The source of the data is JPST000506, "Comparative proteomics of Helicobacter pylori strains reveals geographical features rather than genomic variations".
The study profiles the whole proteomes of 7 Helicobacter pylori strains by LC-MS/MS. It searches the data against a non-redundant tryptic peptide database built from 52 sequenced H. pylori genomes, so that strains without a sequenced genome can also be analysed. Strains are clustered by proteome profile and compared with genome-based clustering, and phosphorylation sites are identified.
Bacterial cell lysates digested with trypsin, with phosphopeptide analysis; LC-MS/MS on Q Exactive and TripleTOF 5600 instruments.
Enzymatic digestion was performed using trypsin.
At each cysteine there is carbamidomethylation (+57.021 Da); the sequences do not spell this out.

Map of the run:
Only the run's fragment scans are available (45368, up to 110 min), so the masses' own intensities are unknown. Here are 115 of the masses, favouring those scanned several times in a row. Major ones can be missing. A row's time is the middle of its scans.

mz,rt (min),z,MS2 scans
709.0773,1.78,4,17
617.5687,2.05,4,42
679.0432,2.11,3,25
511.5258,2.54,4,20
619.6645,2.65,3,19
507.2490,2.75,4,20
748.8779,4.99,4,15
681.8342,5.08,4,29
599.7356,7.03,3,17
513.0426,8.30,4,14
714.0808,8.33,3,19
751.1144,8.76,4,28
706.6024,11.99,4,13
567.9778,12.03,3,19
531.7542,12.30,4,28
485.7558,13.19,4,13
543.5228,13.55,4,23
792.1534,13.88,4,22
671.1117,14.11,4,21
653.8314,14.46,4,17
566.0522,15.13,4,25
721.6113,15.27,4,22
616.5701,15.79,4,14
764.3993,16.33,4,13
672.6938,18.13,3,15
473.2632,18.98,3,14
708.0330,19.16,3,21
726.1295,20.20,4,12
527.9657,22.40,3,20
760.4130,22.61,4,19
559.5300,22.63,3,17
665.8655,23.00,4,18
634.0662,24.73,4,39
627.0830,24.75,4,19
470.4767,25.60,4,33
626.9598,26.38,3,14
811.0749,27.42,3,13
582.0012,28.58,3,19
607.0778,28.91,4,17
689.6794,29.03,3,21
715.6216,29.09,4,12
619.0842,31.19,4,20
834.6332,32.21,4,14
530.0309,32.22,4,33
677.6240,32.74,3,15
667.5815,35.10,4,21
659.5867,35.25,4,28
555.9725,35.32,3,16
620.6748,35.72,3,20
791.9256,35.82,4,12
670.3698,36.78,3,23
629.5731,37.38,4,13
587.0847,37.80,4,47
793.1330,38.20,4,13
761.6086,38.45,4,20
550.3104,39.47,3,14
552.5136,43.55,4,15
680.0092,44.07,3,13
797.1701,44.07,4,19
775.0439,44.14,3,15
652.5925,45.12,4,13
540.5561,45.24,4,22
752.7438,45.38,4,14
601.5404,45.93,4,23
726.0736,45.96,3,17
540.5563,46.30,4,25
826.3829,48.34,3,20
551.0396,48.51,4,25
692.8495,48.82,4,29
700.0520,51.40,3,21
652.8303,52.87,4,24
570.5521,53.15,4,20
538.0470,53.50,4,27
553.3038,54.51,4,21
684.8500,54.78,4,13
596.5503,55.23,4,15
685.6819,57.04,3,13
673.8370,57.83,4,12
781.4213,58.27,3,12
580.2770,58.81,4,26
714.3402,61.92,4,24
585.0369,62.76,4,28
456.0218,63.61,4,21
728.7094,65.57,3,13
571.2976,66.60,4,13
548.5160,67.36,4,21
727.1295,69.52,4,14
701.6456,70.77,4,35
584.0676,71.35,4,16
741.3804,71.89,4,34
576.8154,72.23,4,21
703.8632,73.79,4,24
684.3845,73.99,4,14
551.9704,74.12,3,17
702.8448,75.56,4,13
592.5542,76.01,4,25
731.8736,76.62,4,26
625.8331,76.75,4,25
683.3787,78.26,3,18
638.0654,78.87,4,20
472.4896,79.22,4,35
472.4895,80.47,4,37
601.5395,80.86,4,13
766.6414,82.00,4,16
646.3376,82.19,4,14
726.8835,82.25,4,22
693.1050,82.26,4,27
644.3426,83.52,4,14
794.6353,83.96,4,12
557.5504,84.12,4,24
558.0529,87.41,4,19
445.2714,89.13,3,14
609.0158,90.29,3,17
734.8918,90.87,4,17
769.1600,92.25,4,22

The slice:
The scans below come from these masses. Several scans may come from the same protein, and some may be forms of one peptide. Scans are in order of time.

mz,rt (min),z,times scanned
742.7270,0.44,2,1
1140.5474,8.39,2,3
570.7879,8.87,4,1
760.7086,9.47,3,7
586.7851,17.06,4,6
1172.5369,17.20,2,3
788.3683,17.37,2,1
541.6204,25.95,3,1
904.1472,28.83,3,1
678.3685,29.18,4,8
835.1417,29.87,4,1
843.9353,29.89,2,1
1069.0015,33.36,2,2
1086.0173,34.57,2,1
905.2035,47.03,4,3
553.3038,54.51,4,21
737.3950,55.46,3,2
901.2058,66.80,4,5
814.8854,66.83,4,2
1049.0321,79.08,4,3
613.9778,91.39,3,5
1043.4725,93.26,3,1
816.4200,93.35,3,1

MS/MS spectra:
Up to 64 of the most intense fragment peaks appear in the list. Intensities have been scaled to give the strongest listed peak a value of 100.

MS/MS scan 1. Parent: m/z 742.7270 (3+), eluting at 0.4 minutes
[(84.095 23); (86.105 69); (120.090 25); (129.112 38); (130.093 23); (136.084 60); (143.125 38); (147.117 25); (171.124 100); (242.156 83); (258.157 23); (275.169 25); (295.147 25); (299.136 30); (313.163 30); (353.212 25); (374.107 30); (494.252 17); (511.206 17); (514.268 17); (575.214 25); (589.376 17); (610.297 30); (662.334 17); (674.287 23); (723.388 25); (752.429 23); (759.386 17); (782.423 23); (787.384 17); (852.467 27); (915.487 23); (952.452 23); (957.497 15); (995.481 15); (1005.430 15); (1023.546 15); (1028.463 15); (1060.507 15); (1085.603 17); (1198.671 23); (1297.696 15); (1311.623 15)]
Plausible peptides:
  AVAIPSQDM[Oxidation]VLGLYYLSLEK 90%
Protein: Bifunctional DNA-directed RNA polymerase subunit beta-beta' (rpoBC, O25806)
Peak labels:
[(84.095 23) unassigned; (86.105 69) unassigned; (120.090 25) unassigned; (129.112 38) unassigned; (130.093 23) y_1-NH3; (136.084 60) unassigned; (143.125 38) a_2; (147.117 25) y_1; (171.124 100) unassigned; (242.156 83) b_3; (258.157 23) y_2-H2O; (275.169 25) unassigned; (295.147 25) unassigned; (299.136 30) unassigned; (313.163 30) unassigned; (353.212 25) unassigned; (374.107 30) unassigned; (494.252 17) unassigned; (511.206 17) unassigned; (514.268 17) unassigned; (575.214 25) internal-PSQDM[Oxidation]; (589.376 17) y_5; (610.297 30) unassigned; (662.334 17) unassigned; (674.287 23) internal-PSQDM[Oxidation]V; (723.388 25) unassigned; (752.429 23) y_6; (759.386 17) unassigned; (782.423 23) b_8; (787.384 17) unassigned; (852.467 27) unassigned; (915.487 23) y_7; (952.452 23) unassigned; (957.497 15) unassigned; (995.481 15) unassigned; (1005.430 15) unassigned; (1023.546 15) unassigned; (1028.463 15) unassigned; (1060.507 15) unassigned; (1085.603 17) y_9; (1198.671 23) y_10; (1297.696 15) y_11; (1311.623 15) unassigned]

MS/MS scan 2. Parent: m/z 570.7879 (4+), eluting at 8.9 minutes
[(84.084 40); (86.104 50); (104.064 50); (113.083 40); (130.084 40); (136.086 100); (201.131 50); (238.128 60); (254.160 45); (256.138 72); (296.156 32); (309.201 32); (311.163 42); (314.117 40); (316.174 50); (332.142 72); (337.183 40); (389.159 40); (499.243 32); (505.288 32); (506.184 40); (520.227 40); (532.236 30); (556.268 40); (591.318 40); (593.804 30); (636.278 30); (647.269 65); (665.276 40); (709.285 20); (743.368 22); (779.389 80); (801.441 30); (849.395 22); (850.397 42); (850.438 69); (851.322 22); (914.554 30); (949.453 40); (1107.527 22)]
Plausible peptides:
  LSEDGYLAAGVPGTVAGMEAMLK 90%
Protein: Glutathione hydrolase proenzyme (ggt, A0AB74KMT0)
Peak labels:
[(84.084 40) unassigned; (86.104 50) unassigned; (104.064 50) unassigned; (113.083 40) unassigned; (130.084 40) y_1-NH3; (136.086 100) unassigned; (201.131 50) b_2; (238.128 60) unassigned; (254.160 45) unassigned; (256.138 72) unassigned; (296.156 32) y_5++; (309.201 32) unassigned; (311.163 42) unassigned; (314.117 40) unassigned; (316.174 50) unassigned; (332.142 72) unassigned; (337.183 40) unassigned; (389.159 40) unassigned; (499.243 32) unassigned; (505.288 32) unassigned; (506.184 40) unassigned; (520.227 40) unassigned; (532.236 30) unassigned; (556.268 40) unassigned; (591.318 40) y_5; (593.804 30) y_12-H2O++; (636.278 30) unassigned; (647.269 65) b_6-H2O; (665.276 40) b_6; (709.285 20) unassigned; (743.368 22) y_16-NH3++; (779.389 80) y_7; (801.441 30) unassigned; (849.395 22) b_8; (850.397 42) y_8; (850.438 69) unassigned; (851.322 22) unassigned; (914.554 30) unassigned; (949.453 40) y_9; (1107.527 22) y_11]

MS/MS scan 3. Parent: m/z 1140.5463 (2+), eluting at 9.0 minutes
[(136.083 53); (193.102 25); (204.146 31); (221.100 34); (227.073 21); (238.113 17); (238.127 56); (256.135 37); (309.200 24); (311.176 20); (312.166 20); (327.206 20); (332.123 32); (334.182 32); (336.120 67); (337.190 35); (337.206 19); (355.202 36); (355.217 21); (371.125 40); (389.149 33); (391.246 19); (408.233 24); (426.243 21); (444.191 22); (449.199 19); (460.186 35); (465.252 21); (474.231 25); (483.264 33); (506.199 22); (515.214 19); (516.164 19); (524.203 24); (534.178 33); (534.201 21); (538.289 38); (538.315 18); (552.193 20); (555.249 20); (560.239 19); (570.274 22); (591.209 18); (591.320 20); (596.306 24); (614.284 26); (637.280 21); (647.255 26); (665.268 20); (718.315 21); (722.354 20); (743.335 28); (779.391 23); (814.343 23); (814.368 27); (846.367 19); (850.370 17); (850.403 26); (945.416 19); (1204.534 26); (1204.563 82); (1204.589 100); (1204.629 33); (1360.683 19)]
Same neutral mass as scan 2, at another charge and at about the same time. Shared peaks include that scan's b_6, y_5, y_7 and y_8.
Plausible peptides:
  LSEDGYLAAGVPGTVAGMEAMLK 90%
Protein: Glutathione hydrolase proenzyme (ggt, A0AB74KMT0)
Peak labels:
[(136.083 53) unassigned; (193.102 25) unassigned; (204.146 31) unassigned; (221.100 34) unassigned; (227.073 21) unassigned; (238.113 17) unassigned; (238.127 56) unassigned; (256.135 37) unassigned; (309.200 24) unassigned; (311.176 20) unassigned; (312.166 20) b_3-H2O; (327.206 20) unassigned; (332.123 32) unassigned; (334.182 32) unassigned; (336.120 67) unassigned; (337.190 35) unassigned; (337.206 19) unassigned; (355.202 36) unassigned; (355.217 21) unassigned; (371.125 40) unassigned; (389.149 33) unassigned; (391.246 19) y_3; (408.233 24) unassigned; (426.243 21) unassigned; (444.191 22) unassigned; (449.199 19) unassigned; (460.186 35) unassigned; (465.252 21) unassigned; (474.231 25) unassigned; (483.264 33) unassigned; (506.199 22) unassigned; (515.214 19) unassigned; (516.164 19) unassigned; (524.203 24) unassigned; (534.178 33) unassigned; (534.201 21) unassigned; (538.289 38) unassigned; (538.315 18) unassigned; (552.193 20) unassigned; (555.249 20) unassigned; (560.239 19) unassigned; (570.274 22) unassigned; (591.209 18) unassigned; (591.320 20) y_5; (596.306 24) unassigned; (614.284 26) unassigned; (637.280 21) a_6; (647.255 26) b_6-H2O; (665.268 20) b_6; (718.315 21) unassigned; (722.354 20) y_6; (743.335 28) unassigned; (779.391 23) y_7; (814.343 23) unassigned; (814.368 27) unassigned; (846.367 19) unassigned; (850.370 17) unassigned; (850.403 26) y_8; (945.416 19) unassigned; (1204.534 26) unassigned; (1204.563 82) unassigned; (1204.589 100) y_12; (1204.629 33) unassigned; (1360.683 19) y_14]

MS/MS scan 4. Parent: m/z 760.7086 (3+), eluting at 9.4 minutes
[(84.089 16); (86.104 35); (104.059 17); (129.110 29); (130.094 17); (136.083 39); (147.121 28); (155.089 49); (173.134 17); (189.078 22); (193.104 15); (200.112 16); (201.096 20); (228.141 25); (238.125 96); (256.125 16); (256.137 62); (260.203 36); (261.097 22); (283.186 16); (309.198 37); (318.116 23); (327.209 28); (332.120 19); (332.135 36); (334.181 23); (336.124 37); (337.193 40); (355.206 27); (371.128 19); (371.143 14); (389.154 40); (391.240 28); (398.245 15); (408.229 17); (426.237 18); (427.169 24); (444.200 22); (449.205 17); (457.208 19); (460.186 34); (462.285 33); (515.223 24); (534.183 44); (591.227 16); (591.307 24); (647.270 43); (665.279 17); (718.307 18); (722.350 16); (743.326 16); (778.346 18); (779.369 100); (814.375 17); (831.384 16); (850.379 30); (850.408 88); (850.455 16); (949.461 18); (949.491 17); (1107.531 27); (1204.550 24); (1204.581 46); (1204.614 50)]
Same neutral mass as scan 2, at another charge. The peaks in common include that scan's b_6, y_5, y_8 and y_11.
Plausible peptides:
  LSEDGYLAAGVPGTVAGMEAMLK 99%
Protein: Glutathione hydrolase proenzyme (ggt, A0AB74KMT0)
Peak labels:
[(84.089 16) unassigned; (86.104 35) unassigned; (104.059 17) unassigned; (129.110 29) unassigned; (130.094 17) unassigned; (136.083 39) unassigned; (147.121 28) unassigned; (155.089 49) unassigned; (173.134 17) a_2; (189.078 22) unassigned; (193.104 15) unassigned; (200.112 16) unassigned; (201.096 20) unassigned; (228.141 25) unassigned; (238.125 96) unassigned; (256.125 16) internal-PGT; (256.137 62) unassigned; (260.203 36) y_2; (261.097 22) unassigned; (283.186 16) unassigned; (309.198 37) unassigned; (318.116 23) unassigned; (327.209 28) unassigned; (332.120 19) unassigned; (332.135 36) unassigned; (334.181 23) unassigned; (336.124 37) unassigned; (337.193 40) unassigned; (355.206 27) unassigned; (371.128 19) unassigned; (371.143 14) unassigned; (389.154 40) internal-AGME; (391.240 28) y_3; (398.245 15) unassigned; (408.229 17) unassigned; (426.237 18) internal-PGTVA; (427.169 24) b_4-H2O; (444.200 22) unassigned; (449.205 17) internal-DGYL; (457.208 19) unassigned; (460.186 34) unassigned; (462.285 33) y_4; (515.223 24) unassigned; (534.183 44) unassigned; (591.227 16) unassigned; (591.307 24) y_5; (647.270 43) b_6-H2O; (665.279 17) b_6; (718.307 18) unassigned; (722.350 16) y_6; (743.326 16) unassigned; (778.346 18) b_7; (779.369 100) y_7; (814.375 17) unassigned; (831.384 16) b_8-H2O; (850.379 30) unassigned; (850.408 88) y_8; (850.455 16) unassigned; (949.461 18) unassigned; (949.491 17) y_9; (1107.531 27) y_11; (1204.550 24) unassigned; (1204.581 46) unassigned; (1204.614 50) y_12]

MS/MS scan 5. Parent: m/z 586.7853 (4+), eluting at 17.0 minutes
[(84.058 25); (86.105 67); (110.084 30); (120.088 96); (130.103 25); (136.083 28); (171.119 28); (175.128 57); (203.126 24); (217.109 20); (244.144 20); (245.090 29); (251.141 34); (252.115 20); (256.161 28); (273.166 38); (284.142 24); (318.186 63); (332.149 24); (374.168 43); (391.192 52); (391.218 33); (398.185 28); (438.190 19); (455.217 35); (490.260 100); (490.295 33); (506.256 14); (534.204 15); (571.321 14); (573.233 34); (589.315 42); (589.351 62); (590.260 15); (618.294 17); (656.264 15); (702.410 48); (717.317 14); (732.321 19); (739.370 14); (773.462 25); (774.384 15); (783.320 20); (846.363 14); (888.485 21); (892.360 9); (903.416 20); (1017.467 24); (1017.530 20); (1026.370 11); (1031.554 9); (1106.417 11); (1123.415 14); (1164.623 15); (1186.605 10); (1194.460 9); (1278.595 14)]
Plausible peptides:
  VAFMPWNGYNFEDAIVVSER 99%
Protein: a variant or close relative of Bifunctional DNA-directed RNA polymerase subunit beta-beta' (rpoBC, O25806)
Peak labels:
[(84.058 25) unassigned; (86.105 67) unassigned; (110.084 30) unassigned; (120.088 96) unassigned; (130.103 25) unassigned; (136.083 28) unassigned; (171.119 28) b_2; (175.128 57) unassigned; (203.126 24) unassigned; (217.109 20) unassigned; (244.144 20) unassigned; (245.090 29) unassigned; (251.141 34) unassigned; (252.115 20) unassigned; (256.161 28) unassigned; (273.166 38) unassigned; (284.142 24) unassigned; (318.186 63) b_3; (332.149 24) unassigned; (374.168 43) y_3-NH3; (391.192 52) y_3; (391.218 33) unassigned; (398.185 28) internal-PWN; (438.190 19) unassigned; (455.217 35) unassigned; (490.260 100) y_4; (490.295 33) unassigned; (506.256 14) unassigned; (534.204 15) unassigned; (571.321 14) y_5-H2O; (573.233 34) unassigned; (589.315 42) y_5; (589.351 62) unassigned; (590.260 15) unassigned; (618.294 17) unassigned; (656.264 15) unassigned; (702.410 48) y_6; (717.317 14) unassigned; (732.321 19) internal-PWNGYN; (739.370 14) unassigned; (773.462 25) y_7; (774.384 15) unassigned; (783.320 20) unassigned; (846.363 14) unassigned; (888.485 21) y_8; (892.360 9) unassigned; (903.416 20) b_8; (1017.467 24) unassigned; (1017.530 20) y_9; (1026.370 11) unassigned; (1031.554 9) unassigned; (1106.417 11) unassigned; (1123.415 14) unassigned; (1164.623 15) y_10; (1186.605 10) unassigned; (1194.460 9) unassigned; (1278.595 14) y_11]

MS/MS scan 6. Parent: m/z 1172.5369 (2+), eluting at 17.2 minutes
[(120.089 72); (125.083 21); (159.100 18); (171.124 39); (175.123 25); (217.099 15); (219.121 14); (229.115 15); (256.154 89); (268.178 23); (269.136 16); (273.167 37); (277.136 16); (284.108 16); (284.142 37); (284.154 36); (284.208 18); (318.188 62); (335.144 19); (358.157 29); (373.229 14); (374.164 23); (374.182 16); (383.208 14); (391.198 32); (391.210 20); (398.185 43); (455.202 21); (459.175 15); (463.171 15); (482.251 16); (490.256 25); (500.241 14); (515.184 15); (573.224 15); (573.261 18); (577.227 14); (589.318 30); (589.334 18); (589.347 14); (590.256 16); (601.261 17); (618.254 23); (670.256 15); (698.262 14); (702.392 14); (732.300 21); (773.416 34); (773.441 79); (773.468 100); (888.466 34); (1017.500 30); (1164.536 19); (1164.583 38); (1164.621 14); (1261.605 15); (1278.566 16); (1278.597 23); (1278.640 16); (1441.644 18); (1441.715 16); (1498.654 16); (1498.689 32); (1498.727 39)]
The same neutral mass as scan 5, in a different charge state and at about the same time. The peaks in common include scan 5's b_3, y_3, y_4 and y_8.
Plausible peptides:
  VAFMPWNGYNFEDAIVVSER 99%
Protein: a variant or close relative of Bifunctional DNA-directed RNA polymerase subunit beta-beta' (rpoBC, O25806)
Peak labels:
[(120.089 72) unassigned; (125.083 21) unassigned; (159.100 18) unassigned; (171.124 39) unassigned; (175.123 25) y_1; (217.099 15) unassigned; (219.121 14) unassigned; (229.115 15) unassigned; (256.154 89) unassigned; (268.178 23) unassigned; (269.136 16) unassigned; (273.167 37) unassigned; (277.136 16) unassigned; (284.108 16) unassigned; (284.142 37) unassigned; (284.154 36) unassigned; (284.208 18) unassigned; (318.188 62) b_3; (335.144 19) unassigned; (358.157 29) internal-WNG; (373.229 14) unassigned; (374.164 23) y_3-NH3; (374.182 16) unassigned; (383.208 14) unassigned; (391.198 32) y_3; (391.210 20) unassigned; (398.185 43) internal-PWN; (455.202 21) internal-PWNG; (459.175 15) unassigned; (463.171 15) unassigned; (482.251 16) unassigned; (490.256 25) y_4; (500.241 14) unassigned; (515.184 15) unassigned; (573.224 15) unassigned; (573.261 18) unassigned; (577.227 14) unassigned; (589.318 30) unassigned; (589.334 18) y_5; (589.347 14) unassigned; (590.256 16) unassigned; (601.261 17) unassigned; (618.254 23) unassigned; (670.256 15) unassigned; (698.262 14) unassigned; (702.392 14) y_6; (732.300 21) unassigned; (773.416 34) unassigned; (773.441 79) y_7; (773.468 100) unassigned; (888.466 34) y_8; (1017.500 30) y_9; (1164.536 19) unassigned; (1164.583 38) y_10; (1164.621 14) unassigned; (1261.605 15) y_11-NH3; (1278.566 16) unassigned; (1278.597 23) unassigned; (1278.640 16) y_11; (1441.644 18) unassigned; (1441.715 16) y_12; (1498.654 16) unassigned; (1498.689 32) unassigned; (1498.727 39) y_13]

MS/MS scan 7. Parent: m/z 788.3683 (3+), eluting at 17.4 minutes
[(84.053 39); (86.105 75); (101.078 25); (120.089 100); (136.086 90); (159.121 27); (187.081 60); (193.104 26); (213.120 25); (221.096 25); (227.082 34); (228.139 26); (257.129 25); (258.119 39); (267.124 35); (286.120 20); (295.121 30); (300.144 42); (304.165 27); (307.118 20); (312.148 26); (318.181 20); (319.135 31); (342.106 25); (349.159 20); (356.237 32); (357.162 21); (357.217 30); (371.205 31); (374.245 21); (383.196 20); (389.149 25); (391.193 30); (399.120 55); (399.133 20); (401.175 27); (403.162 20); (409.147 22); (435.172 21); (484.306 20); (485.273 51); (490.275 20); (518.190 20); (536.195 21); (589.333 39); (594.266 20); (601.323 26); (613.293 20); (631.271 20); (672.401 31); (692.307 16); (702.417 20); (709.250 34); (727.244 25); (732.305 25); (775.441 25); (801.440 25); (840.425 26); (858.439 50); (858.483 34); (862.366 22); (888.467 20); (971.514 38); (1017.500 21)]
Plausible peptides:
  VAFM[Oxidation]PWN[Deamidated]GYNFEDAIVVSER with an M+2 precursor 50%
  VAFM[Oxidation]PWNGYNFEDAIVVSER with an M+3 precursor 30%
  VAFM[Oxidation]PWNGYN[Deamidated]FEDAIVVSER with an M+2 precursor 10%
The 1 Da shift has two readings: isotope or deamidation.
Protein: a variant or close relative of Bifunctional DNA-directed RNA polymerase subunit beta-beta' (rpoBC, O25806)
Peak labels (best match):
[(84.053 39) unassigned; (86.105 75) unassigned; (101.078 25) unassigned; (120.089 100) unassigned; (136.086 90) unassigned; (159.121 27) unassigned; (187.081 60) unassigned; (193.104 26) unassigned; (213.120 25) unassigned; (221.096 25) unassigned; (227.082 34) unassigned; (228.139 26) unassigned; (257.129 25) unassigned; (258.119 39) unassigned; (267.124 35) unassigned; (286.120 20) unassigned; (295.121 30) unassigned; (300.144 42) unassigned; (304.165 27) y_2; (307.118 20) unassigned; (312.148 26) unassigned; (318.181 20) b_3; (319.135 31) unassigned; (342.106 25) unassigned; (349.159 20) unassigned; (356.237 32) unassigned; (357.162 21) unassigned; (357.217 30) unassigned; (371.205 31) unassigned; (374.245 21) unassigned; (383.196 20) unassigned; (389.149 25) unassigned; (391.193 30) y_3; (399.120 55) unassigned; (399.133 20) unassigned; (401.175 27) unassigned; (403.162 20) unassigned; (409.147 22) unassigned; (435.172 21) unassigned; (484.306 20) unassigned; (485.273 51) unassigned; (490.275 20) y_4; (518.190 20) unassigned; (536.195 21) unassigned; (589.333 39) y_5; (594.266 20) unassigned; (601.323 26) unassigned; (613.293 20) unassigned; (631.271 20) unassigned; (672.401 31) unassigned; (692.307 16) unassigned; (702.417 20) y_6; (709.250 34) unassigned; (727.244 25) unassigned; (732.305 25) unassigned; (775.441 25) unassigned; (801.440 25) unassigned; (840.425 26) unassigned; (858.439 50) unassigned; (858.483 34) unassigned; (862.366 22) unassigned; (888.467 20) y_8; (971.514 38) unassigned; (1017.500 21) y_9]

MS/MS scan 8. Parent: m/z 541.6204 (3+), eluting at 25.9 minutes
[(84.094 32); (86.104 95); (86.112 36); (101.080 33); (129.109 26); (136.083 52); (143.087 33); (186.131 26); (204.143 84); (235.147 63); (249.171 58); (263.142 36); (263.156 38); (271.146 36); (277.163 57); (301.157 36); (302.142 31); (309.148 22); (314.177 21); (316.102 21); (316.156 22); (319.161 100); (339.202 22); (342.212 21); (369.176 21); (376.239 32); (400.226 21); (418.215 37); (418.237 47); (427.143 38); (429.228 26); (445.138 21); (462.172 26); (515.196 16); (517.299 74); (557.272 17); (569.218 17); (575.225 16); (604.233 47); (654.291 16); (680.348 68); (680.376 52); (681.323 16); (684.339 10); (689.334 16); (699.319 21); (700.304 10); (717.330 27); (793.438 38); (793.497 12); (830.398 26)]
Plausible peptides:
  AAQMSDLILYVVDGK 99%
Protein: GTPase Der (der, O25505)
Peak labels:
[(84.094 32) unassigned; (86.104 95) unassigned; (86.112 36) unassigned; (101.080 33) unassigned; (129.109 26) unassigned; (136.083 52) unassigned; (143.087 33) b_2; (186.131 26) unassigned; (204.143 84) unassigned; (235.147 63) unassigned; (249.171 58) unassigned; (263.142 36) unassigned; (263.156 38) unassigned; (271.146 36) b_3; (277.163 57) unassigned; (301.157 36) y_3-H2O; (302.142 31) y_3-NH3; (309.148 22) unassigned; (314.177 21) unassigned; (316.102 21) unassigned; (316.156 22) unassigned; (319.161 100) y_3; (339.202 22) unassigned; (342.212 21) unassigned; (369.176 21) unassigned; (376.239 32) unassigned; (400.226 21) y_4-H2O; (418.215 37) unassigned; (418.237 47) y_4; (427.143 38) unassigned; (429.228 26) internal-SDLI; (445.138 21) unassigned; (462.172 26) internal-QMSD; (515.196 16) unassigned; (517.299 74) y_5; (557.272 17) unassigned; (569.218 17) unassigned; (575.225 16) unassigned; (604.233 47) b_6; (654.291 16) unassigned; (680.348 68) y_6; (680.376 52) unassigned; (681.323 16) unassigned; (684.339 10) unassigned; (689.334 16) a_7; (699.319 21) b_7-H2O; (700.304 10) b_7-NH3; (717.330 27) b_7; (793.438 38) y_7; (793.497 12) unassigned; (830.398 26) b_8]

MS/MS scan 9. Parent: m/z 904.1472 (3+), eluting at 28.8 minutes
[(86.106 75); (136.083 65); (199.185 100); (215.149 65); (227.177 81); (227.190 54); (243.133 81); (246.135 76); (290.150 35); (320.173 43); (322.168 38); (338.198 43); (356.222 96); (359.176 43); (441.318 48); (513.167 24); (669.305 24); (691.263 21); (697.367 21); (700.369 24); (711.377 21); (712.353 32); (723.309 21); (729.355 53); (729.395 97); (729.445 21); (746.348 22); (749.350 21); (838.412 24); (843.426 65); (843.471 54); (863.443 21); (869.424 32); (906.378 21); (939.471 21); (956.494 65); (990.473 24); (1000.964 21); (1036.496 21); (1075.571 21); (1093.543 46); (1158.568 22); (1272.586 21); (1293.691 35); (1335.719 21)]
Plausible peptides:
  LLELLKPFNFSDLSHLNPTQLDR 90%
Protein: a variant or close relative of Glutamate--tRNA ligase 1 (gltX1, P96551)
Peak labels:
[(86.106 75) unassigned; (136.083 65) unassigned; (199.185 100) a_2; (215.149 65) unassigned; (227.177 81) b_2; (227.190 54) unassigned; (243.133 81) internal-LE; (246.135 76) unassigned; (290.150 35) y_2; (320.173 43) unassigned; (322.168 38) unassigned; (338.198 43) b_3-H2O; (356.222 96) b_3; (359.176 43) internal-PFN; (441.318 48) unassigned; (513.167 24) unassigned; (669.305 24) unassigned; (691.263 21) unassigned; (697.367 21) unassigned; (700.369 24) b_12-H2O++; (711.377 21) y_6-H2O; (712.353 32) y_6-NH3; (723.309 21) unassigned; (729.355 53) unassigned; (729.395 97) y_6; (729.445 21) unassigned; (746.348 22) unassigned; (749.350 21) unassigned; (838.412 24) unassigned; (843.426 65) y_7; (843.471 54) unassigned; (863.443 21) unassigned; (869.424 32) unassigned; (906.378 21) unassigned; (939.471 21) y_8-NH3; (956.494 65) y_8; (990.473 24) unassigned; (1000.964 21) y_17++; (1036.496 21) unassigned; (1075.571 21) y_9-H2O; (1093.543 46) y_9; (1158.568 22) unassigned; (1272.586 21) unassigned; (1293.691 35) y_11; (1335.719 21) unassigned]

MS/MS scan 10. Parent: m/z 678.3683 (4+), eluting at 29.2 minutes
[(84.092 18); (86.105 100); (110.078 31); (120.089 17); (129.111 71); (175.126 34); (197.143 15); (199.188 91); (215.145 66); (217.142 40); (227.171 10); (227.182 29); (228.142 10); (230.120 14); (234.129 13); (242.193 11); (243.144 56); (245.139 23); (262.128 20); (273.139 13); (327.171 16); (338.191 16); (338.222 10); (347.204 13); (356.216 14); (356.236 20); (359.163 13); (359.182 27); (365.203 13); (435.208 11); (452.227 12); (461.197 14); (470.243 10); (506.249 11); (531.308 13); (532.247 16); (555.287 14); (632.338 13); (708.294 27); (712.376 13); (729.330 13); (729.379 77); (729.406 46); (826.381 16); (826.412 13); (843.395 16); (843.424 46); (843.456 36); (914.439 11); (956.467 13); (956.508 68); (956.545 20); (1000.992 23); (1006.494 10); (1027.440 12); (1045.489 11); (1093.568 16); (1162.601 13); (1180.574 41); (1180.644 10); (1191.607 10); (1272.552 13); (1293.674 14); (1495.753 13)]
The same neutral mass as scan 9, at another charge and at about the same time. Shared peaks include that scan's b_2, b_3, y_6, y_7, y_8 and y_11.
Plausible peptides:
  LLELLKPFNFSDLSHLNPTQLDR 99%
Protein: a variant or close relative of Glutamate--tRNA ligase 1 (gltX1, P96551)
Peak labels:
[(84.092 18) unassigned; (86.105 100) unassigned; (110.078 31) unassigned; (120.089 17) unassigned; (129.111 71) immonium R; (175.126 34) unassigned; (197.143 15) unassigned; (199.188 91) a_2; (215.145 66) unassigned; (217.142 40) unassigned; (227.171 10) b_2; (227.182 29) unassigned; (228.142 10) unassigned; (230.120 14) unassigned; (234.129 13) unassigned; (242.193 11) unassigned; (243.144 56) unassigned; (245.139 23) unassigned; (262.128 20) unassigned; (273.139 13) unassigned; (327.171 16) unassigned; (338.191 16) unassigned; (338.222 10) unassigned; (347.204 13) unassigned; (356.216 14) b_3; (356.236 20) unassigned; (359.163 13) unassigned; (359.182 27) unassigned; (365.203 13) y_6++; (435.208 11) unassigned; (452.227 12) internal-SHLN; (461.197 14) unassigned; (470.243 10) y_12+++; (506.249 11) unassigned; (531.308 13) y_4; (532.247 16) unassigned; (555.287 14) unassigned; (632.338 13) y_5; (708.294 27) internal-PFNFSD; (712.376 13) y_6-NH3; (729.330 13) unassigned; (729.379 77) y_6; (729.406 46) unassigned; (826.381 16) unassigned; (826.412 13) y_7-NH3; (843.395 16) unassigned; (843.424 46) y_7; (843.456 36) unassigned; (914.439 11) unassigned; (956.467 13) unassigned; (956.508 68) y_8; (956.545 20) unassigned; (1000.992 23) y_17++; (1006.494 10) unassigned; (1027.440 12) unassigned; (1045.489 11) unassigned; (1093.568 16) y_9; (1162.601 13) y_10-H2O; (1180.574 41) y_10; (1180.644 10) unassigned; (1191.607 10) unassigned; (1272.552 13) unassigned; (1293.674 14) y_11; (1495.753 13) y_13]

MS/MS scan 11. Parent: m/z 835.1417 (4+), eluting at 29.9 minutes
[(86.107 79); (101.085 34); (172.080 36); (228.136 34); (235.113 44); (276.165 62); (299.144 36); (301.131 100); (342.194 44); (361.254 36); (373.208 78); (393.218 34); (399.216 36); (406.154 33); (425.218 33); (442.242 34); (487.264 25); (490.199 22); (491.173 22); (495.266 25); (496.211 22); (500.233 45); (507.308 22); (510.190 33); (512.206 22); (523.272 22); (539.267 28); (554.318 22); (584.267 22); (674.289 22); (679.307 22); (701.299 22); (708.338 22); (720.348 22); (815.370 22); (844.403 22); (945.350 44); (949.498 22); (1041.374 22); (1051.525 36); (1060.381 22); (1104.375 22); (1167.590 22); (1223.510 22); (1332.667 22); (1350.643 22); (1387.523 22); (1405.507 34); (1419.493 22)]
Plausible peptides:
  NGEMLIVMDDEDRENEGDLVLAGIFSTPEK with an M+1 precursor 30%
  N[Deamidated]GEMLIVMDDEDRENEGDLVLAGIFSTPEK 20%
  NGEMLIVMDDEDREN[Deamidated]EGDLVLAGIFSTPEK 5%
The 1 Da shift has two readings: isotope or deamidation.
Protein: 3,4-dihydroxy-2-butanone 4-phosphate synthase (ribBA, A0AAD1G3M7), if the peptide is right
Peak labels (best match):
[(86.107 79) unassigned; (101.085 34) unassigned; (172.080 36) unassigned; (228.136 34) unassigned; (235.113 44) unassigned; (276.165 62) y_2; (299.144 36) unassigned; (301.131 100) unassigned; (342.194 44) unassigned; (361.254 36) unassigned; (373.208 78) y_3; (393.218 34) unassigned; (399.216 36) unassigned; (406.154 33) unassigned; (425.218 33) unassigned; (442.242 34) unassigned; (487.264 25) unassigned; (490.199 22) unassigned; (491.173 22) unassigned; (495.266 25) unassigned; (496.211 22) unassigned; (500.233 45) unassigned; (507.308 22) unassigned; (510.190 33) unassigned; (512.206 22) unassigned; (523.272 22) y_10-NH3++; (539.267 28) unassigned; (554.318 22) unassigned; (584.267 22) unassigned; (674.289 22) unassigned; (679.307 22) unassigned; (701.299 22) unassigned; (708.338 22) y_6; (720.348 22) unassigned; (815.370 22) b_14-H2O++; (844.403 22) unassigned; (945.350 44) unassigned; (949.498 22) y_9; (1041.374 22) unassigned; (1051.525 36) unassigned; (1060.381 22) unassigned; (1104.375 22) unassigned; (1167.590 22) y_21++; (1223.510 22) unassigned; (1332.667 22) unassigned; (1350.643 22) unassigned; (1387.523 22) unassigned; (1405.507 34) unassigned; (1419.493 22) unassigned]

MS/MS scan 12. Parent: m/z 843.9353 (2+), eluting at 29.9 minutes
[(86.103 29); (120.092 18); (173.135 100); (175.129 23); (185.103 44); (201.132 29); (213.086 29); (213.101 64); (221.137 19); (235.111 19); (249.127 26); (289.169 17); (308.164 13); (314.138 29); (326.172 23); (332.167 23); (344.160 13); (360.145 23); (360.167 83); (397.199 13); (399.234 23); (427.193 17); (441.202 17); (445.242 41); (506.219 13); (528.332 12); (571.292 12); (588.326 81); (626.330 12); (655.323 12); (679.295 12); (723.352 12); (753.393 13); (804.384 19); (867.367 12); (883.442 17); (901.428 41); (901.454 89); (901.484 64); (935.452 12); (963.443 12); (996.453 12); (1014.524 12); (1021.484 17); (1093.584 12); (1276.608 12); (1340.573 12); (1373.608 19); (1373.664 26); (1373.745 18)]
Plausible peptides:
  SILPDFIPTDLWNR 99%
Protein: Bifunctional DNA-directed RNA polymerase subunit beta-beta' (rpoBC, O25806)
Peak labels:
[(86.103 29) unassigned; (120.092 18) unassigned; (173.135 100) a_2; (175.129 23) unassigned; (185.103 44) unassigned; (201.132 29) unassigned; (213.086 29) unassigned; (213.101 64) unassigned; (221.137 19) unassigned; (235.111 19) unassigned; (249.127 26) unassigned; (289.169 17) y_2; (308.164 13) unassigned; (314.138 29) unassigned; (326.172 23) internal-LPD; (332.167 23) unassigned; (344.160 13) unassigned; (360.145 23) unassigned; (360.167 83) unassigned; (397.199 13) unassigned; (399.234 23) unassigned; (427.193 17) unassigned; (441.202 17) unassigned; (445.242 41) unassigned; (506.219 13) unassigned; (528.332 12) unassigned; (571.292 12) y_4-NH3; (588.326 81) y_4; (626.330 12) unassigned; (655.323 12) b_6-H2O; (679.295 12) unassigned; (723.352 12) unassigned; (753.393 13) unassigned; (804.384 19) y_6; (867.367 12) unassigned; (883.442 17) y_7-H2O; (901.428 41) unassigned; (901.454 89) y_7; (901.484 64) unassigned; (935.452 12) unassigned; (963.443 12) unassigned; (996.453 12) unassigned; (1014.524 12) y_8; (1021.484 17) unassigned; (1093.584 12) unassigned; (1276.608 12) y_10; (1340.573 12) unassigned; (1373.608 19) unassigned; (1373.664 26) y_11; (1373.745 18) unassigned]

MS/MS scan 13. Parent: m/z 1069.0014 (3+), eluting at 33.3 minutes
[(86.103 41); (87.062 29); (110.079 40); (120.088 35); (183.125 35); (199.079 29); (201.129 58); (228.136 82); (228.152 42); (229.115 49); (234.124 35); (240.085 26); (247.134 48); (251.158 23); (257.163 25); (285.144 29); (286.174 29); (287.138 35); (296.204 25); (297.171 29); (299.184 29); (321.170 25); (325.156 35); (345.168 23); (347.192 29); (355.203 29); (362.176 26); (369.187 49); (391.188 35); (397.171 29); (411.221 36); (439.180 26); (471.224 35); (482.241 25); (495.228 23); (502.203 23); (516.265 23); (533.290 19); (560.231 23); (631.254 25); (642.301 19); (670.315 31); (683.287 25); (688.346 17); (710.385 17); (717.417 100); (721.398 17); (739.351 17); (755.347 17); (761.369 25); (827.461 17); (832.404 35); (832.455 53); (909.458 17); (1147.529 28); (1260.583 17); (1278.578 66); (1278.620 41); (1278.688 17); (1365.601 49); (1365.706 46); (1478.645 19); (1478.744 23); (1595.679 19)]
Plausible peptides: no confident match
Some peaks fit a peptide that may have been co-isolated: INNESTLSMSIDDAINLMR, charge 2, m/z 1069.00; its peaks: b_2 228.136, b_4 471.224, y_4 533.290, y_6 717.417, y_11 1278.620, y_13 1478.744

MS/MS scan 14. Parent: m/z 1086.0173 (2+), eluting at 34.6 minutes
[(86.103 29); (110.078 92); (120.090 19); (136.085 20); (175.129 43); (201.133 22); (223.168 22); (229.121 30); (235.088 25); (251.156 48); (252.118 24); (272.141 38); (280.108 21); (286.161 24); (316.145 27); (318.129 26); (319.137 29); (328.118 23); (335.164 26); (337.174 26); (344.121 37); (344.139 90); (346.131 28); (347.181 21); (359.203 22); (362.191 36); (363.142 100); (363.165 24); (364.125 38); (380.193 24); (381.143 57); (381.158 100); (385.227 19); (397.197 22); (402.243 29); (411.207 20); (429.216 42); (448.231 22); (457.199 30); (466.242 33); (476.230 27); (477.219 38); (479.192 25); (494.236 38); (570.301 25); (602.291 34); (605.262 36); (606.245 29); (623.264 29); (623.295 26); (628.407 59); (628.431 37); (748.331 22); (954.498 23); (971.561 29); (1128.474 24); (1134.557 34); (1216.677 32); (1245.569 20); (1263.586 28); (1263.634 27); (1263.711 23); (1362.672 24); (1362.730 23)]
Plausible peptides:
  ENHLEWVEYPMDILLNR 50%
  ENHLEWVEYPMDILINR 50%
I/L variants: identical fragment masses.
Protein: Bifunctional DNA-directed RNA polymerase subunit beta-beta' (rpoBC, O25806)
Peak labels (best match):
[(86.103 29) unassigned; (110.078 92) unassigned; (120.090 19) unassigned; (136.085 20) unassigned; (175.129 43) unassigned; (201.133 22) unassigned; (223.168 22) unassigned; (229.121 30) unassigned; (235.088 25) unassigned; (251.156 48) unassigned; (252.118 24) unassigned; (272.141 38) y_2-NH3; (280.108 21) unassigned; (286.161 24) unassigned; (316.145 27) unassigned; (318.129 26) unassigned; (319.137 29) unassigned; (328.118 23) unassigned; (335.164 26) unassigned; (337.174 26) unassigned; (344.121 37) internal-PMD; (344.139 90) unassigned; (346.131 28) unassigned; (347.181 21) unassigned; (359.203 22) unassigned; (362.191 36) unassigned; (363.142 100) b_3-H2O; (363.165 24) unassigned; (364.125 38) b_3-NH3; (380.193 24) internal-HLE; (381.143 57) unassigned; (381.158 100) b_3; (385.227 19) y_3-NH3; (397.197 22) unassigned; (402.243 29) y_3; (411.207 20) internal-LEW-H2O; (429.216 42) internal-LEW; (448.231 22) unassigned; (457.199 30) unassigned; (466.242 33) a_4; (476.230 27) b_4-H2O; (477.219 38) b_4-NH3; (479.192 25) unassigned; (494.236 38) b_4; (570.301 25) internal-PMDIL; (602.291 34) unassigned; (605.262 36) b_5-H2O; (606.245 29) b_5-NH3; (623.264 29) b_5; (623.295 26) y_10-H2O++; (628.407 59) y_5; (628.431 37) unassigned; (748.331 22) unassigned; (954.498 23) y_8-NH3; (971.561 29) y_8; (1128.474 24) unassigned; (1134.557 34) y_9; (1216.677 32) unassigned; (1245.569 20) unassigned; (1263.586 28) unassigned; (1263.634 27) y_10; (1263.711 23) unassigned; (1362.672 24) unassigned; (1362.730 23) y_11]

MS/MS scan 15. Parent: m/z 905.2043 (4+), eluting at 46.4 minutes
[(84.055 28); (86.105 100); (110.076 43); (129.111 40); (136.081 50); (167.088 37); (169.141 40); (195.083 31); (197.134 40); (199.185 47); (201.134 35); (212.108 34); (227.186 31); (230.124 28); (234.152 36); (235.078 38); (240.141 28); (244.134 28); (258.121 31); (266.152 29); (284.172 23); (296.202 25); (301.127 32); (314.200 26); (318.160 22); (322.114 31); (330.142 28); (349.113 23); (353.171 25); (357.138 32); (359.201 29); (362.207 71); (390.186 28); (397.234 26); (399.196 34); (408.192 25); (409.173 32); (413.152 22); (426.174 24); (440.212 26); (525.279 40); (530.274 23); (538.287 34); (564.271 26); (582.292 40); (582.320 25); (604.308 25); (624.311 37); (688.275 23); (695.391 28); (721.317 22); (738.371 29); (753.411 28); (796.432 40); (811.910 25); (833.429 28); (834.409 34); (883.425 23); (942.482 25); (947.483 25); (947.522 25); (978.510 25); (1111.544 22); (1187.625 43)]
Plausible peptides:
  IISM[Oxidation]SPPSSGGTHLIQILNVMENADLSTLGYGASK 80%
  IISMSPPSSGGTHLIQILNVM[Oxidation]ENADLSTLGYGASK 10%
The fragments leave the site open.
Protein: Glutathione hydrolase proenzyme (ggt, A0AB74KMT0)
Peak labels (best match):
[(84.055 28) unassigned; (86.105 100) unassigned; (110.076 43) unassigned; (129.111 40) unassigned; (136.081 50) unassigned; (167.088 37) unassigned; (169.141 40) unassigned; (195.083 31) unassigned; (197.134 40) unassigned; (199.185 47) a_2; (201.134 35) unassigned; (212.108 34) unassigned; (227.186 31) b_2; (230.124 28) unassigned; (234.152 36) y_2; (235.078 38) unassigned; (240.141 28) unassigned; (244.134 28) unassigned; (258.121 31) unassigned; (266.152 29) unassigned; (284.172 23) unassigned; (296.202 25) b_3-H2O; (301.127 32) unassigned; (314.200 26) b_3; (318.160 22) unassigned; (322.114 31) internal-SM[Oxidation]S; (330.142 28) unassigned; (349.113 23) unassigned; (353.171 25) unassigned; (357.138 32) unassigned; (359.201 29) internal-STLG; (362.207 71) y_4; (390.186 28) y_8-NH3++; (397.234 26) unassigned; (399.196 34) unassigned; (408.192 25) unassigned; (409.173 32) unassigned; (413.152 22) unassigned; (426.174 24) unassigned; (440.212 26) unassigned; (525.279 40) y_5; (530.274 23) b_5-H2O; (538.287 34) unassigned; (564.271 26) y_6-H2O; (582.292 40) y_6; (582.320 25) unassigned; (604.308 25) unassigned; (624.311 37) unassigned; (688.275 23) unassigned; (695.391 28) y_7; (721.317 22) unassigned; (738.371 29) unassigned; (753.411 28) unassigned; (796.432 40) y_8; (811.910 25) b_16++; (833.429 28) unassigned; (834.409 34) unassigned; (883.425 23) y_9; (942.482 25) unassigned; (947.483 25) unassigned; (947.522 25) unassigned; (978.510 25) y_10-H2O; (1111.544 22) y_11; (1187.625 43) unassigned]

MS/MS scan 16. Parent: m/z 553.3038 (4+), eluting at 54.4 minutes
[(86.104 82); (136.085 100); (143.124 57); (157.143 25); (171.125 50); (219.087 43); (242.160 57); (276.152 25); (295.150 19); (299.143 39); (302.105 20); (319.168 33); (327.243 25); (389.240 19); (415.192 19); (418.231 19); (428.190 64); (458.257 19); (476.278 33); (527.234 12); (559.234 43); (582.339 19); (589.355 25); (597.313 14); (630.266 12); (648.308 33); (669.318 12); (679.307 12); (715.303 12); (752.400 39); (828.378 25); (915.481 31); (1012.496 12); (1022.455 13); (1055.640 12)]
Plausible peptides:
  AVAIPSQDMVLGLYYLSLEK 90%
Protein: Bifunctional DNA-directed RNA polymerase subunit beta-beta' (rpoBC, O25806)
Peak labels:
[(86.104 82) unassigned; (136.085 100) unassigned; (143.124 57) unassigned; (157.143 25) unassigned; (171.125 50) unassigned; (219.087 43) unassigned; (242.160 57) unassigned; (276.152 25) y_2; (295.150 19) unassigned; (299.143 39) unassigned; (302.105 20) unassigned; (319.168 33) unassigned; (327.243 25) unassigned; (389.240 19) y_3; (415.192 19) unassigned; (418.231 19) unassigned; (428.190 64) unassigned; (458.257 19) y_7++; (476.278 33) y_4; (527.234 12) unassigned; (559.234 43) unassigned; (582.339 19) unassigned; (589.355 25) y_5; (597.313 14) unassigned; (630.266 12) unassigned; (648.308 33) unassigned; (669.318 12) unassigned; (679.307 12) unassigned; (715.303 12) unassigned; (752.400 39) y_6; (828.378 25) unassigned; (915.481 31) y_7; (1012.496 12) b_10; (1022.455 13) unassigned; (1055.640 12) unassigned]

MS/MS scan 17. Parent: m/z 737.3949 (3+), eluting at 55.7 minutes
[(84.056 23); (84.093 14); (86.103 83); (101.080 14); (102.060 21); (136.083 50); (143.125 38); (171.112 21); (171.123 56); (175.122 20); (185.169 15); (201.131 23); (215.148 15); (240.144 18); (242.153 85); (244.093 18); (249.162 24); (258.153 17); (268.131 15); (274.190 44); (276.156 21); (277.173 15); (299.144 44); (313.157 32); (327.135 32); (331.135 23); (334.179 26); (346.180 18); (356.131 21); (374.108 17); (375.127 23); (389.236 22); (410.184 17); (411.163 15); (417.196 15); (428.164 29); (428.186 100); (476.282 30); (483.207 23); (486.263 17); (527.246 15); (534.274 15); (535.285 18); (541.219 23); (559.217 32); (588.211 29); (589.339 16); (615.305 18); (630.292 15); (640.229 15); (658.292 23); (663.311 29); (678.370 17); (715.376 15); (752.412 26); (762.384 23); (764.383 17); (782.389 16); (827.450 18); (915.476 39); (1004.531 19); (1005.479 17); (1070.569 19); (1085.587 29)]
The same neutral mass as scan 16, at another charge. Recurring here: that scan's y_2, y_3, y_4, y_6 and y_7.
Plausible peptides:
  AVAIPSQDMVLGLYYLSLEK 99%
Protein: Bifunctional DNA-directed RNA polymerase subunit beta-beta' (rpoBC, O25806)
Peak labels:
[(84.056 23) unassigned; (84.093 14) unassigned; (86.103 83) unassigned; (101.080 14) unassigned; (102.060 21) unassigned; (136.083 50) unassigned; (143.125 38) unassigned; (171.112 21) b_2; (171.123 56) unassigned; (175.122 20) unassigned; (185.169 15) unassigned; (201.131 23) unassigned; (215.148 15) unassigned; (240.144 18) unassigned; (242.153 85) b_3; (244.093 18) unassigned; (249.162 24) unassigned; (258.153 17) y_2-H2O; (268.131 15) unassigned; (274.190 44) unassigned; (276.156 21) y_2; (277.173 15) unassigned; (299.144 44) unassigned; (313.157 32) unassigned; (327.135 32) unassigned; (331.135 23) unassigned; (334.179 26) internal-GLY; (346.180 18) unassigned; (356.131 21) unassigned; (374.108 17) unassigned; (375.127 23) internal-QDM; (389.236 22) y_3; (410.184 17) unassigned; (411.163 15) unassigned; (417.196 15) unassigned; (428.164 29) unassigned; (428.186 100) unassigned; (476.282 30) y_4; (483.207 23) unassigned; (486.263 17) unassigned; (527.246 15) internal-YYLS; (534.274 15) y_9-H2O++; (535.285 18) unassigned; (541.219 23) unassigned; (559.217 32) internal-PSQDM; (588.211 29) unassigned; (589.339 16) y_5; (615.305 18) unassigned; (630.292 15) unassigned; (640.229 15) unassigned; (658.292 23) unassigned; (663.311 29) unassigned; (678.370 17) unassigned; (715.376 15) unassigned; (752.412 26) y_6; (762.384 23) unassigned; (764.383 17) b_8-H2O; (782.389 16) b_8; (827.450 18) y_14-H2O++; (915.476 39) y_7; (1004.531 19) unassigned; (1005.479 17) unassigned; (1070.569 19) unassigned; (1085.587 29) y_9]

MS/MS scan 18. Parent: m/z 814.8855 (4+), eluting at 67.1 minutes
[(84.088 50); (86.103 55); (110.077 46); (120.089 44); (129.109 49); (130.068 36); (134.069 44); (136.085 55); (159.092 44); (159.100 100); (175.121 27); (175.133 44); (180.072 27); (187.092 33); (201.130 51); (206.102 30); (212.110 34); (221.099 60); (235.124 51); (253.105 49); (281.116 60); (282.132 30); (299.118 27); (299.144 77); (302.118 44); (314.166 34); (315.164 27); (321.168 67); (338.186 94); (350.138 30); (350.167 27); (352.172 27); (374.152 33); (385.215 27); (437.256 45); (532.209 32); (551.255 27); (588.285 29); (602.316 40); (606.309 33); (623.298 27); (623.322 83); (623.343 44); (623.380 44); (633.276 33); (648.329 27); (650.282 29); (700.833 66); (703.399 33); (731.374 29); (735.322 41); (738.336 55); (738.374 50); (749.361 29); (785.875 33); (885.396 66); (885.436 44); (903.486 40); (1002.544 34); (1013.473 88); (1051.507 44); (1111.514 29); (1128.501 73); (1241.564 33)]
Plausible peptides:
  KSPNSFGFVSPHDIGQMWIDQFDWVYR 90%
Protein: Peptidoglycan deacetylase (pgdA, O25080)
Peak labels:
[(84.088 50) unassigned; (86.103 55) unassigned; (110.077 46) unassigned; (120.089 44) unassigned; (129.109 49) unassigned; (130.068 36) unassigned; (134.069 44) unassigned; (136.085 55) unassigned; (159.092 44) immonium W; (159.100 100) unassigned; (175.121 27) y_1; (175.133 44) unassigned; (180.072 27) unassigned; (187.092 33) unassigned; (201.130 51) unassigned; (206.102 30) unassigned; (212.110 34) unassigned; (221.099 60) unassigned; (235.124 51) unassigned; (253.105 49) unassigned; (281.116 60) unassigned; (282.132 30) unassigned; (299.118 27) unassigned; (299.144 77) unassigned; (302.118 44) unassigned; (314.166 34) unassigned; (315.164 27) unassigned; (321.168 67) y_2-NH3; (338.186 94) y_2; (350.138 30) unassigned; (350.167 27) unassigned; (352.172 27) unassigned; (374.152 33) unassigned; (385.215 27) unassigned; (437.256 45) y_3; (532.209 32) unassigned; (551.255 27) unassigned; (588.285 29) unassigned; (602.316 40) unassigned; (606.309 33) y_4-NH3; (623.298 27) unassigned; (623.322 83) y_4; (623.343 44) unassigned; (623.380 44) unassigned; (633.276 33) unassigned; (648.329 27) unassigned; (650.282 29) internal-PNSFGF; (700.833 66) b_13++; (703.399 33) unassigned; (731.374 29) unassigned; (735.322 41) unassigned; (738.336 55) unassigned; (738.374 50) y_5; (749.361 29) unassigned; (785.875 33) b_15++; (885.396 66) unassigned; (885.436 44) y_6; (903.486 40) unassigned; (1002.544 34) unassigned; (1013.473 88) y_7; (1051.507 44) b_10; (1111.514 29) y_8-NH3; (1128.501 73) y_8; (1241.564 33) y_9]

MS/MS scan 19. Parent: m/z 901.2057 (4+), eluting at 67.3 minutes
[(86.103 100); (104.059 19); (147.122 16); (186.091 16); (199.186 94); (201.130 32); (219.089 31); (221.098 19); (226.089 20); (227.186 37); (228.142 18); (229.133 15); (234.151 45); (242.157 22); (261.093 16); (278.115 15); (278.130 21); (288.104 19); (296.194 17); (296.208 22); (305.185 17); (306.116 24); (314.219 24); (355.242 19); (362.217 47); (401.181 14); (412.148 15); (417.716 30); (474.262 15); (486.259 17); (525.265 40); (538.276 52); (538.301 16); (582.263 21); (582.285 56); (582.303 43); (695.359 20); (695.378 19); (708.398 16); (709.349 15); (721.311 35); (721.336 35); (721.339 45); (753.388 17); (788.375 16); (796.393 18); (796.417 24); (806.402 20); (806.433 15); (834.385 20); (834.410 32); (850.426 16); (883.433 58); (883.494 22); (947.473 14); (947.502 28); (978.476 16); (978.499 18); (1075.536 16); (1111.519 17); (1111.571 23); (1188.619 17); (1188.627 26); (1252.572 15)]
Plausible peptides:
  IISMSPPSSGGTHLIQILNVMENADLSTLGYGASK 90%
Protein: Glutathione hydrolase proenzyme (ggt, A0AB74KMT0)
Peak labels:
[(86.103 100) unassigned; (104.059 19) unassigned; (147.122 16) unassigned; (186.091 16) unassigned; (199.186 94) a_2; (201.130 32) unassigned; (219.089 31) unassigned; (221.098 19) unassigned; (226.089 20) unassigned; (227.186 37) b_2; (228.142 18) unassigned; (229.133 15) unassigned; (234.151 45) y_2; (242.157 22) unassigned; (261.093 16) unassigned; (278.115 15) internal-GYG; (278.130 21) unassigned; (288.104 19) internal-SMS-H2O; (296.194 17) b_3-H2O; (296.208 22) unassigned; (305.185 17) y_3; (306.116 24) internal-SMS; (314.219 24) b_3; (355.242 19) internal-LIQ; (362.217 47) y_4; (401.181 14) unassigned; (412.148 15) unassigned; (417.716 30) unassigned; (474.262 15) unassigned; (486.259 17) unassigned; (525.265 40) y_5; (538.276 52) unassigned; (538.301 16) unassigned; (582.263 21) unassigned; (582.285 56) y_6; (582.303 43) unassigned; (695.359 20) unassigned; (695.378 19) y_7; (708.398 16) b_7-H2O; (709.349 15) unassigned; (721.311 35) unassigned; (721.336 35) unassigned; (721.339 45) unassigned; (753.388 17) unassigned; (788.375 16) unassigned; (796.393 18) unassigned; (796.417 24) y_8; (806.402 20) unassigned; (806.433 15) unassigned; (834.385 20) unassigned; (834.410 32) unassigned; (850.426 16) unassigned; (883.433 58) y_9; (883.494 22) unassigned; (947.473 14) unassigned; (947.502 28) unassigned; (978.476 16) unassigned; (978.499 18) y_10-H2O; (1075.536 16) unassigned; (1111.519 17) unassigned; (1111.571 23) y_11; (1188.619 17) unassigned; (1188.627 26) unassigned; (1252.572 15) b_13]

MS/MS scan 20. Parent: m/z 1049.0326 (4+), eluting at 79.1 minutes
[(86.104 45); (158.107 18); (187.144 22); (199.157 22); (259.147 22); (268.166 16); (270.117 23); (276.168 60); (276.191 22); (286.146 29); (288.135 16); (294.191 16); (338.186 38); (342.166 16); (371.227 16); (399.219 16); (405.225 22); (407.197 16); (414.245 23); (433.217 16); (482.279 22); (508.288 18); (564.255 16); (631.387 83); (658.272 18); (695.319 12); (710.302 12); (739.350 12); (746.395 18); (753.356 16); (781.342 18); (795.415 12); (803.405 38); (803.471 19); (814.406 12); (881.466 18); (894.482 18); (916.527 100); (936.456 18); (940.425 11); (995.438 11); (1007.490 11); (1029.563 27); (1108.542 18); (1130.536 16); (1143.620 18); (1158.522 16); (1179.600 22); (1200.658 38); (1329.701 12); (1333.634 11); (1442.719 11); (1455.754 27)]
Plausible peptides:
  IVGETIYLTAIQEDSHVIAPASTPIDEEGNILGDLIETR 75%
  VVGETIYLTAIQEDSHIIAPASTPIDEEGNILGDLIETR 15%
More than one peptide fits the precursor and some of the fragments.
Protein: a variant or close relative of Bifunctional DNA-directed RNA polymerase subunit beta-beta' (rpoBC, O25806), if the peptide is right
Peak labels (best match):
[(86.104 45) unassigned; (158.107 18) unassigned; (187.144 22) unassigned; (199.157 22) unassigned; (259.147 22) y_2-NH3; (268.166 16) unassigned; (270.117 23) unassigned; (276.168 60) y_2; (276.191 22) unassigned; (286.146 29) unassigned; (288.135 16) unassigned; (294.191 16) unassigned; (338.186 38) unassigned; (342.166 16) unassigned; (371.227 16) a_4; (399.219 16) b_4; (405.225 22) y_3; (407.197 16) unassigned; (414.245 23) unassigned; (433.217 16) unassigned; (482.279 22) b_5-H2O; (508.288 18) unassigned; (564.255 16) unassigned; (631.387 83) y_5; (658.272 18) unassigned; (695.319 12) unassigned; (710.302 12) unassigned; (739.350 12) unassigned; (746.395 18) y_6; (753.356 16) unassigned; (781.342 18) unassigned; (795.415 12) unassigned; (803.405 38) y_7; (803.471 19) unassigned; (814.406 12) unassigned; (881.466 18) unassigned; (894.482 18) unassigned; (916.527 100) y_8; (936.456 18) unassigned; (940.425 11) unassigned; (995.438 11) unassigned; (1007.490 11) unassigned; (1029.563 27) y_9; (1108.542 18) unassigned; (1130.536 16) unassigned; (1143.620 18) y_10; (1158.522 16) unassigned; (1179.600 22) unassigned; (1200.658 38) y_11; (1329.701 12) y_12; (1333.634 11) unassigned; (1442.719 11) unassigned; (1455.754 27) unassigned]

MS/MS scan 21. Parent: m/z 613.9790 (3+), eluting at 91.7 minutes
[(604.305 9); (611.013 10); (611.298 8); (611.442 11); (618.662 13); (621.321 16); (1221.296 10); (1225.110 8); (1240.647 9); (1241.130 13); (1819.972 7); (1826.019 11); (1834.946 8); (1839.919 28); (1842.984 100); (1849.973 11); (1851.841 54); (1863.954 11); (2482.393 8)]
Plausible peptides: no confident match

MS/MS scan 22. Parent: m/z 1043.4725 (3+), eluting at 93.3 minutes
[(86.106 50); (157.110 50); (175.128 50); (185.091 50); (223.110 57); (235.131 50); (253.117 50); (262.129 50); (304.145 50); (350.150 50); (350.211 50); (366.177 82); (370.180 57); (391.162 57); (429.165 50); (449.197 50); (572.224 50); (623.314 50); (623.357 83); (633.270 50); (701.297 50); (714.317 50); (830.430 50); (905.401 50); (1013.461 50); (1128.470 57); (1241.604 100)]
Plausible peptides:
  SPNSFGFVSPHDIGQMWIDQFDWVYR 60%
Protein: Peptidoglycan deacetylase (pgdA, O25080), if the peptide is right
Peak labels:
[(86.106 50) unassigned; (157.110 50) unassigned; (175.128 50) unassigned; (185.091 50) b_2; (223.110 57) unassigned; (235.131 50) unassigned; (253.117 50) unassigned; (262.129 50) unassigned; (304.145 50) unassigned; (350.150 50) unassigned; (350.211 50) unassigned; (366.177 82) unassigned; (370.180 57) unassigned; (391.162 57) unassigned; (429.165 50) unassigned; (449.197 50) unassigned; (572.224 50) b_6-H2O; (623.314 50) y_4; (623.357 83) unassigned; (633.270 50) unassigned; (701.297 50) unassigned; (714.317 50) y_10++; (830.430 50) unassigned; (905.401 50) b_9-H2O; (1013.461 50) y_7; (1128.470 57) y_8; (1241.604 100) y_9]

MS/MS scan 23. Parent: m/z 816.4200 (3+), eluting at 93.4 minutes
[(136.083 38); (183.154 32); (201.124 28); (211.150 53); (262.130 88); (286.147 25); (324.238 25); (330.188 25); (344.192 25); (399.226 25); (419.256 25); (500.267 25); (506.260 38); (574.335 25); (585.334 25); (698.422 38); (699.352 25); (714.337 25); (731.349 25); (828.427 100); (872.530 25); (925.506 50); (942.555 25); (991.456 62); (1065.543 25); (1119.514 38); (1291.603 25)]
Plausible peptides:
  FNLPILMLVDTAGAYPGIGAEER 90%
Protein: Acetyl-coenzyme A carboxylase carboxyl transferase subunit alpha (accA, O25283)
Peak labels:
[(136.083 38) unassigned; (183.154 32) unassigned; (201.124 28) unassigned; (211.150 53) unassigned; (262.130 88) unassigned; (286.147 25) y_2-H2O; (324.238 25) unassigned; (330.188 25) unassigned; (344.192 25) internal-MLV; (399.226 25) unassigned; (419.256 25) unassigned; (500.267 25) unassigned; (506.260 38) unassigned; (574.335 25) unassigned; (585.334 25) b_5; (698.422 38) b_6; (699.352 25) unassigned; (714.337 25) y_7-NH3; (731.349 25) y_7; (828.427 100) y_8; (872.530 25) unassigned; (925.506 50) b_8-NH3; (942.555 25) b_8; (991.456 62) y_9; (1065.543 25) unassigned; (1119.514 38) y_11; (1291.603 25) y_13]

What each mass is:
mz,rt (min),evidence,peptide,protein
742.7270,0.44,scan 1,AVAIPSQDM[Oxidation]VLGLYYLSLEK,rpoBC
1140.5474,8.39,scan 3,LSEDGYLAAGVPGTVAGMEAMLK,ggt
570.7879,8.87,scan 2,LSEDGYLAAGVPGTVAGMEAMLK,ggt
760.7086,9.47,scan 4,LSEDGYLAAGVPGTVAGMEAMLK,ggt
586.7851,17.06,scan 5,VAFMPWNGYNFEDAIVVSER,a variant or close relative of rpoBC
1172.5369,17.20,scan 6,VAFMPWNGYNFEDAIVVSER,a variant or close relative of rpoBC
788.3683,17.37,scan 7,VAFM[Oxidation]PWN[Deamidated]GYNFEDAIVVSER with an M+2 precursor (uncertain),a variant or close relative of rpoBC
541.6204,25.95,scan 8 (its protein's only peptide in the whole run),AAQMSDLILYVVDGK,der (rests on one peptide)
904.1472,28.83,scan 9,LLELLKPFNFSDLSHLNPTQLDR,a variant or close relative of gltX1
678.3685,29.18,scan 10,LLELLKPFNFSDLSHLNPTQLDR,a variant or close relative of gltX1
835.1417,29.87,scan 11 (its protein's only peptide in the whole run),NGEMLIVMDDEDRENEGDLVLAGIFSTPEK with an M+1 precursor (only a guess),"ribBA, if the peptide is right (rests on one peptide)"
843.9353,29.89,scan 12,SILPDFIPTDLWNR,rpoBC
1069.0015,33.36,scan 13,unlabelled,-
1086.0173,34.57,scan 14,ENHLEWVEYPMDILLNR (I or L uncertain),rpoBC
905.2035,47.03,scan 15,IISM[Oxidation]SPPSSGGTHLIQILNVMENADLSTLGYGASK (site uncertain),ggt
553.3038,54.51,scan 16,AVAIPSQDMVLGLYYLSLEK,rpoBC
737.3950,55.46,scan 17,AVAIPSQDMVLGLYYLSLEK,rpoBC
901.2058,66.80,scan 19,IISMSPPSSGGTHLIQILNVMENADLSTLGYGASK,ggt
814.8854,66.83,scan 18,KSPNSFGFVSPHDIGQMWIDQFDWVYR,pgdA
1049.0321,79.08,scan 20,IVGETIYLTAIQEDSHVIAPASTPIDEEGNILGDLIETR (uncertain),"a variant or close relative of rpoBC, if the peptide is right"
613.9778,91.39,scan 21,unlabelled,-
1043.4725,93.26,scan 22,SPNSFGFVSPHDIGQMWIDQFDWVYR (uncertain),"pgdA, if the peptide is right"
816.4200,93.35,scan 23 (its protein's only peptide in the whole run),FNLPILMLVDTAGAYPGIGAEER,accA (rests on one peptide)

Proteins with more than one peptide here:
- Scans 1, 5, 6, 7, 12, 14, 16 and 17: 4 peptides of Bifunctional DNA-directed RNA polymerase subunit beta-beta' (rpoBC, O25806) or of its close relatives. Scan 20 may belong here too.
- Scans 2, 3, 4, 15 and 19: 2 peptides of Glutathione hydrolase proenzyme (ggt, A0AB74KMT0). These scans cover residues 126-148 and 276-310 of its 567 residues.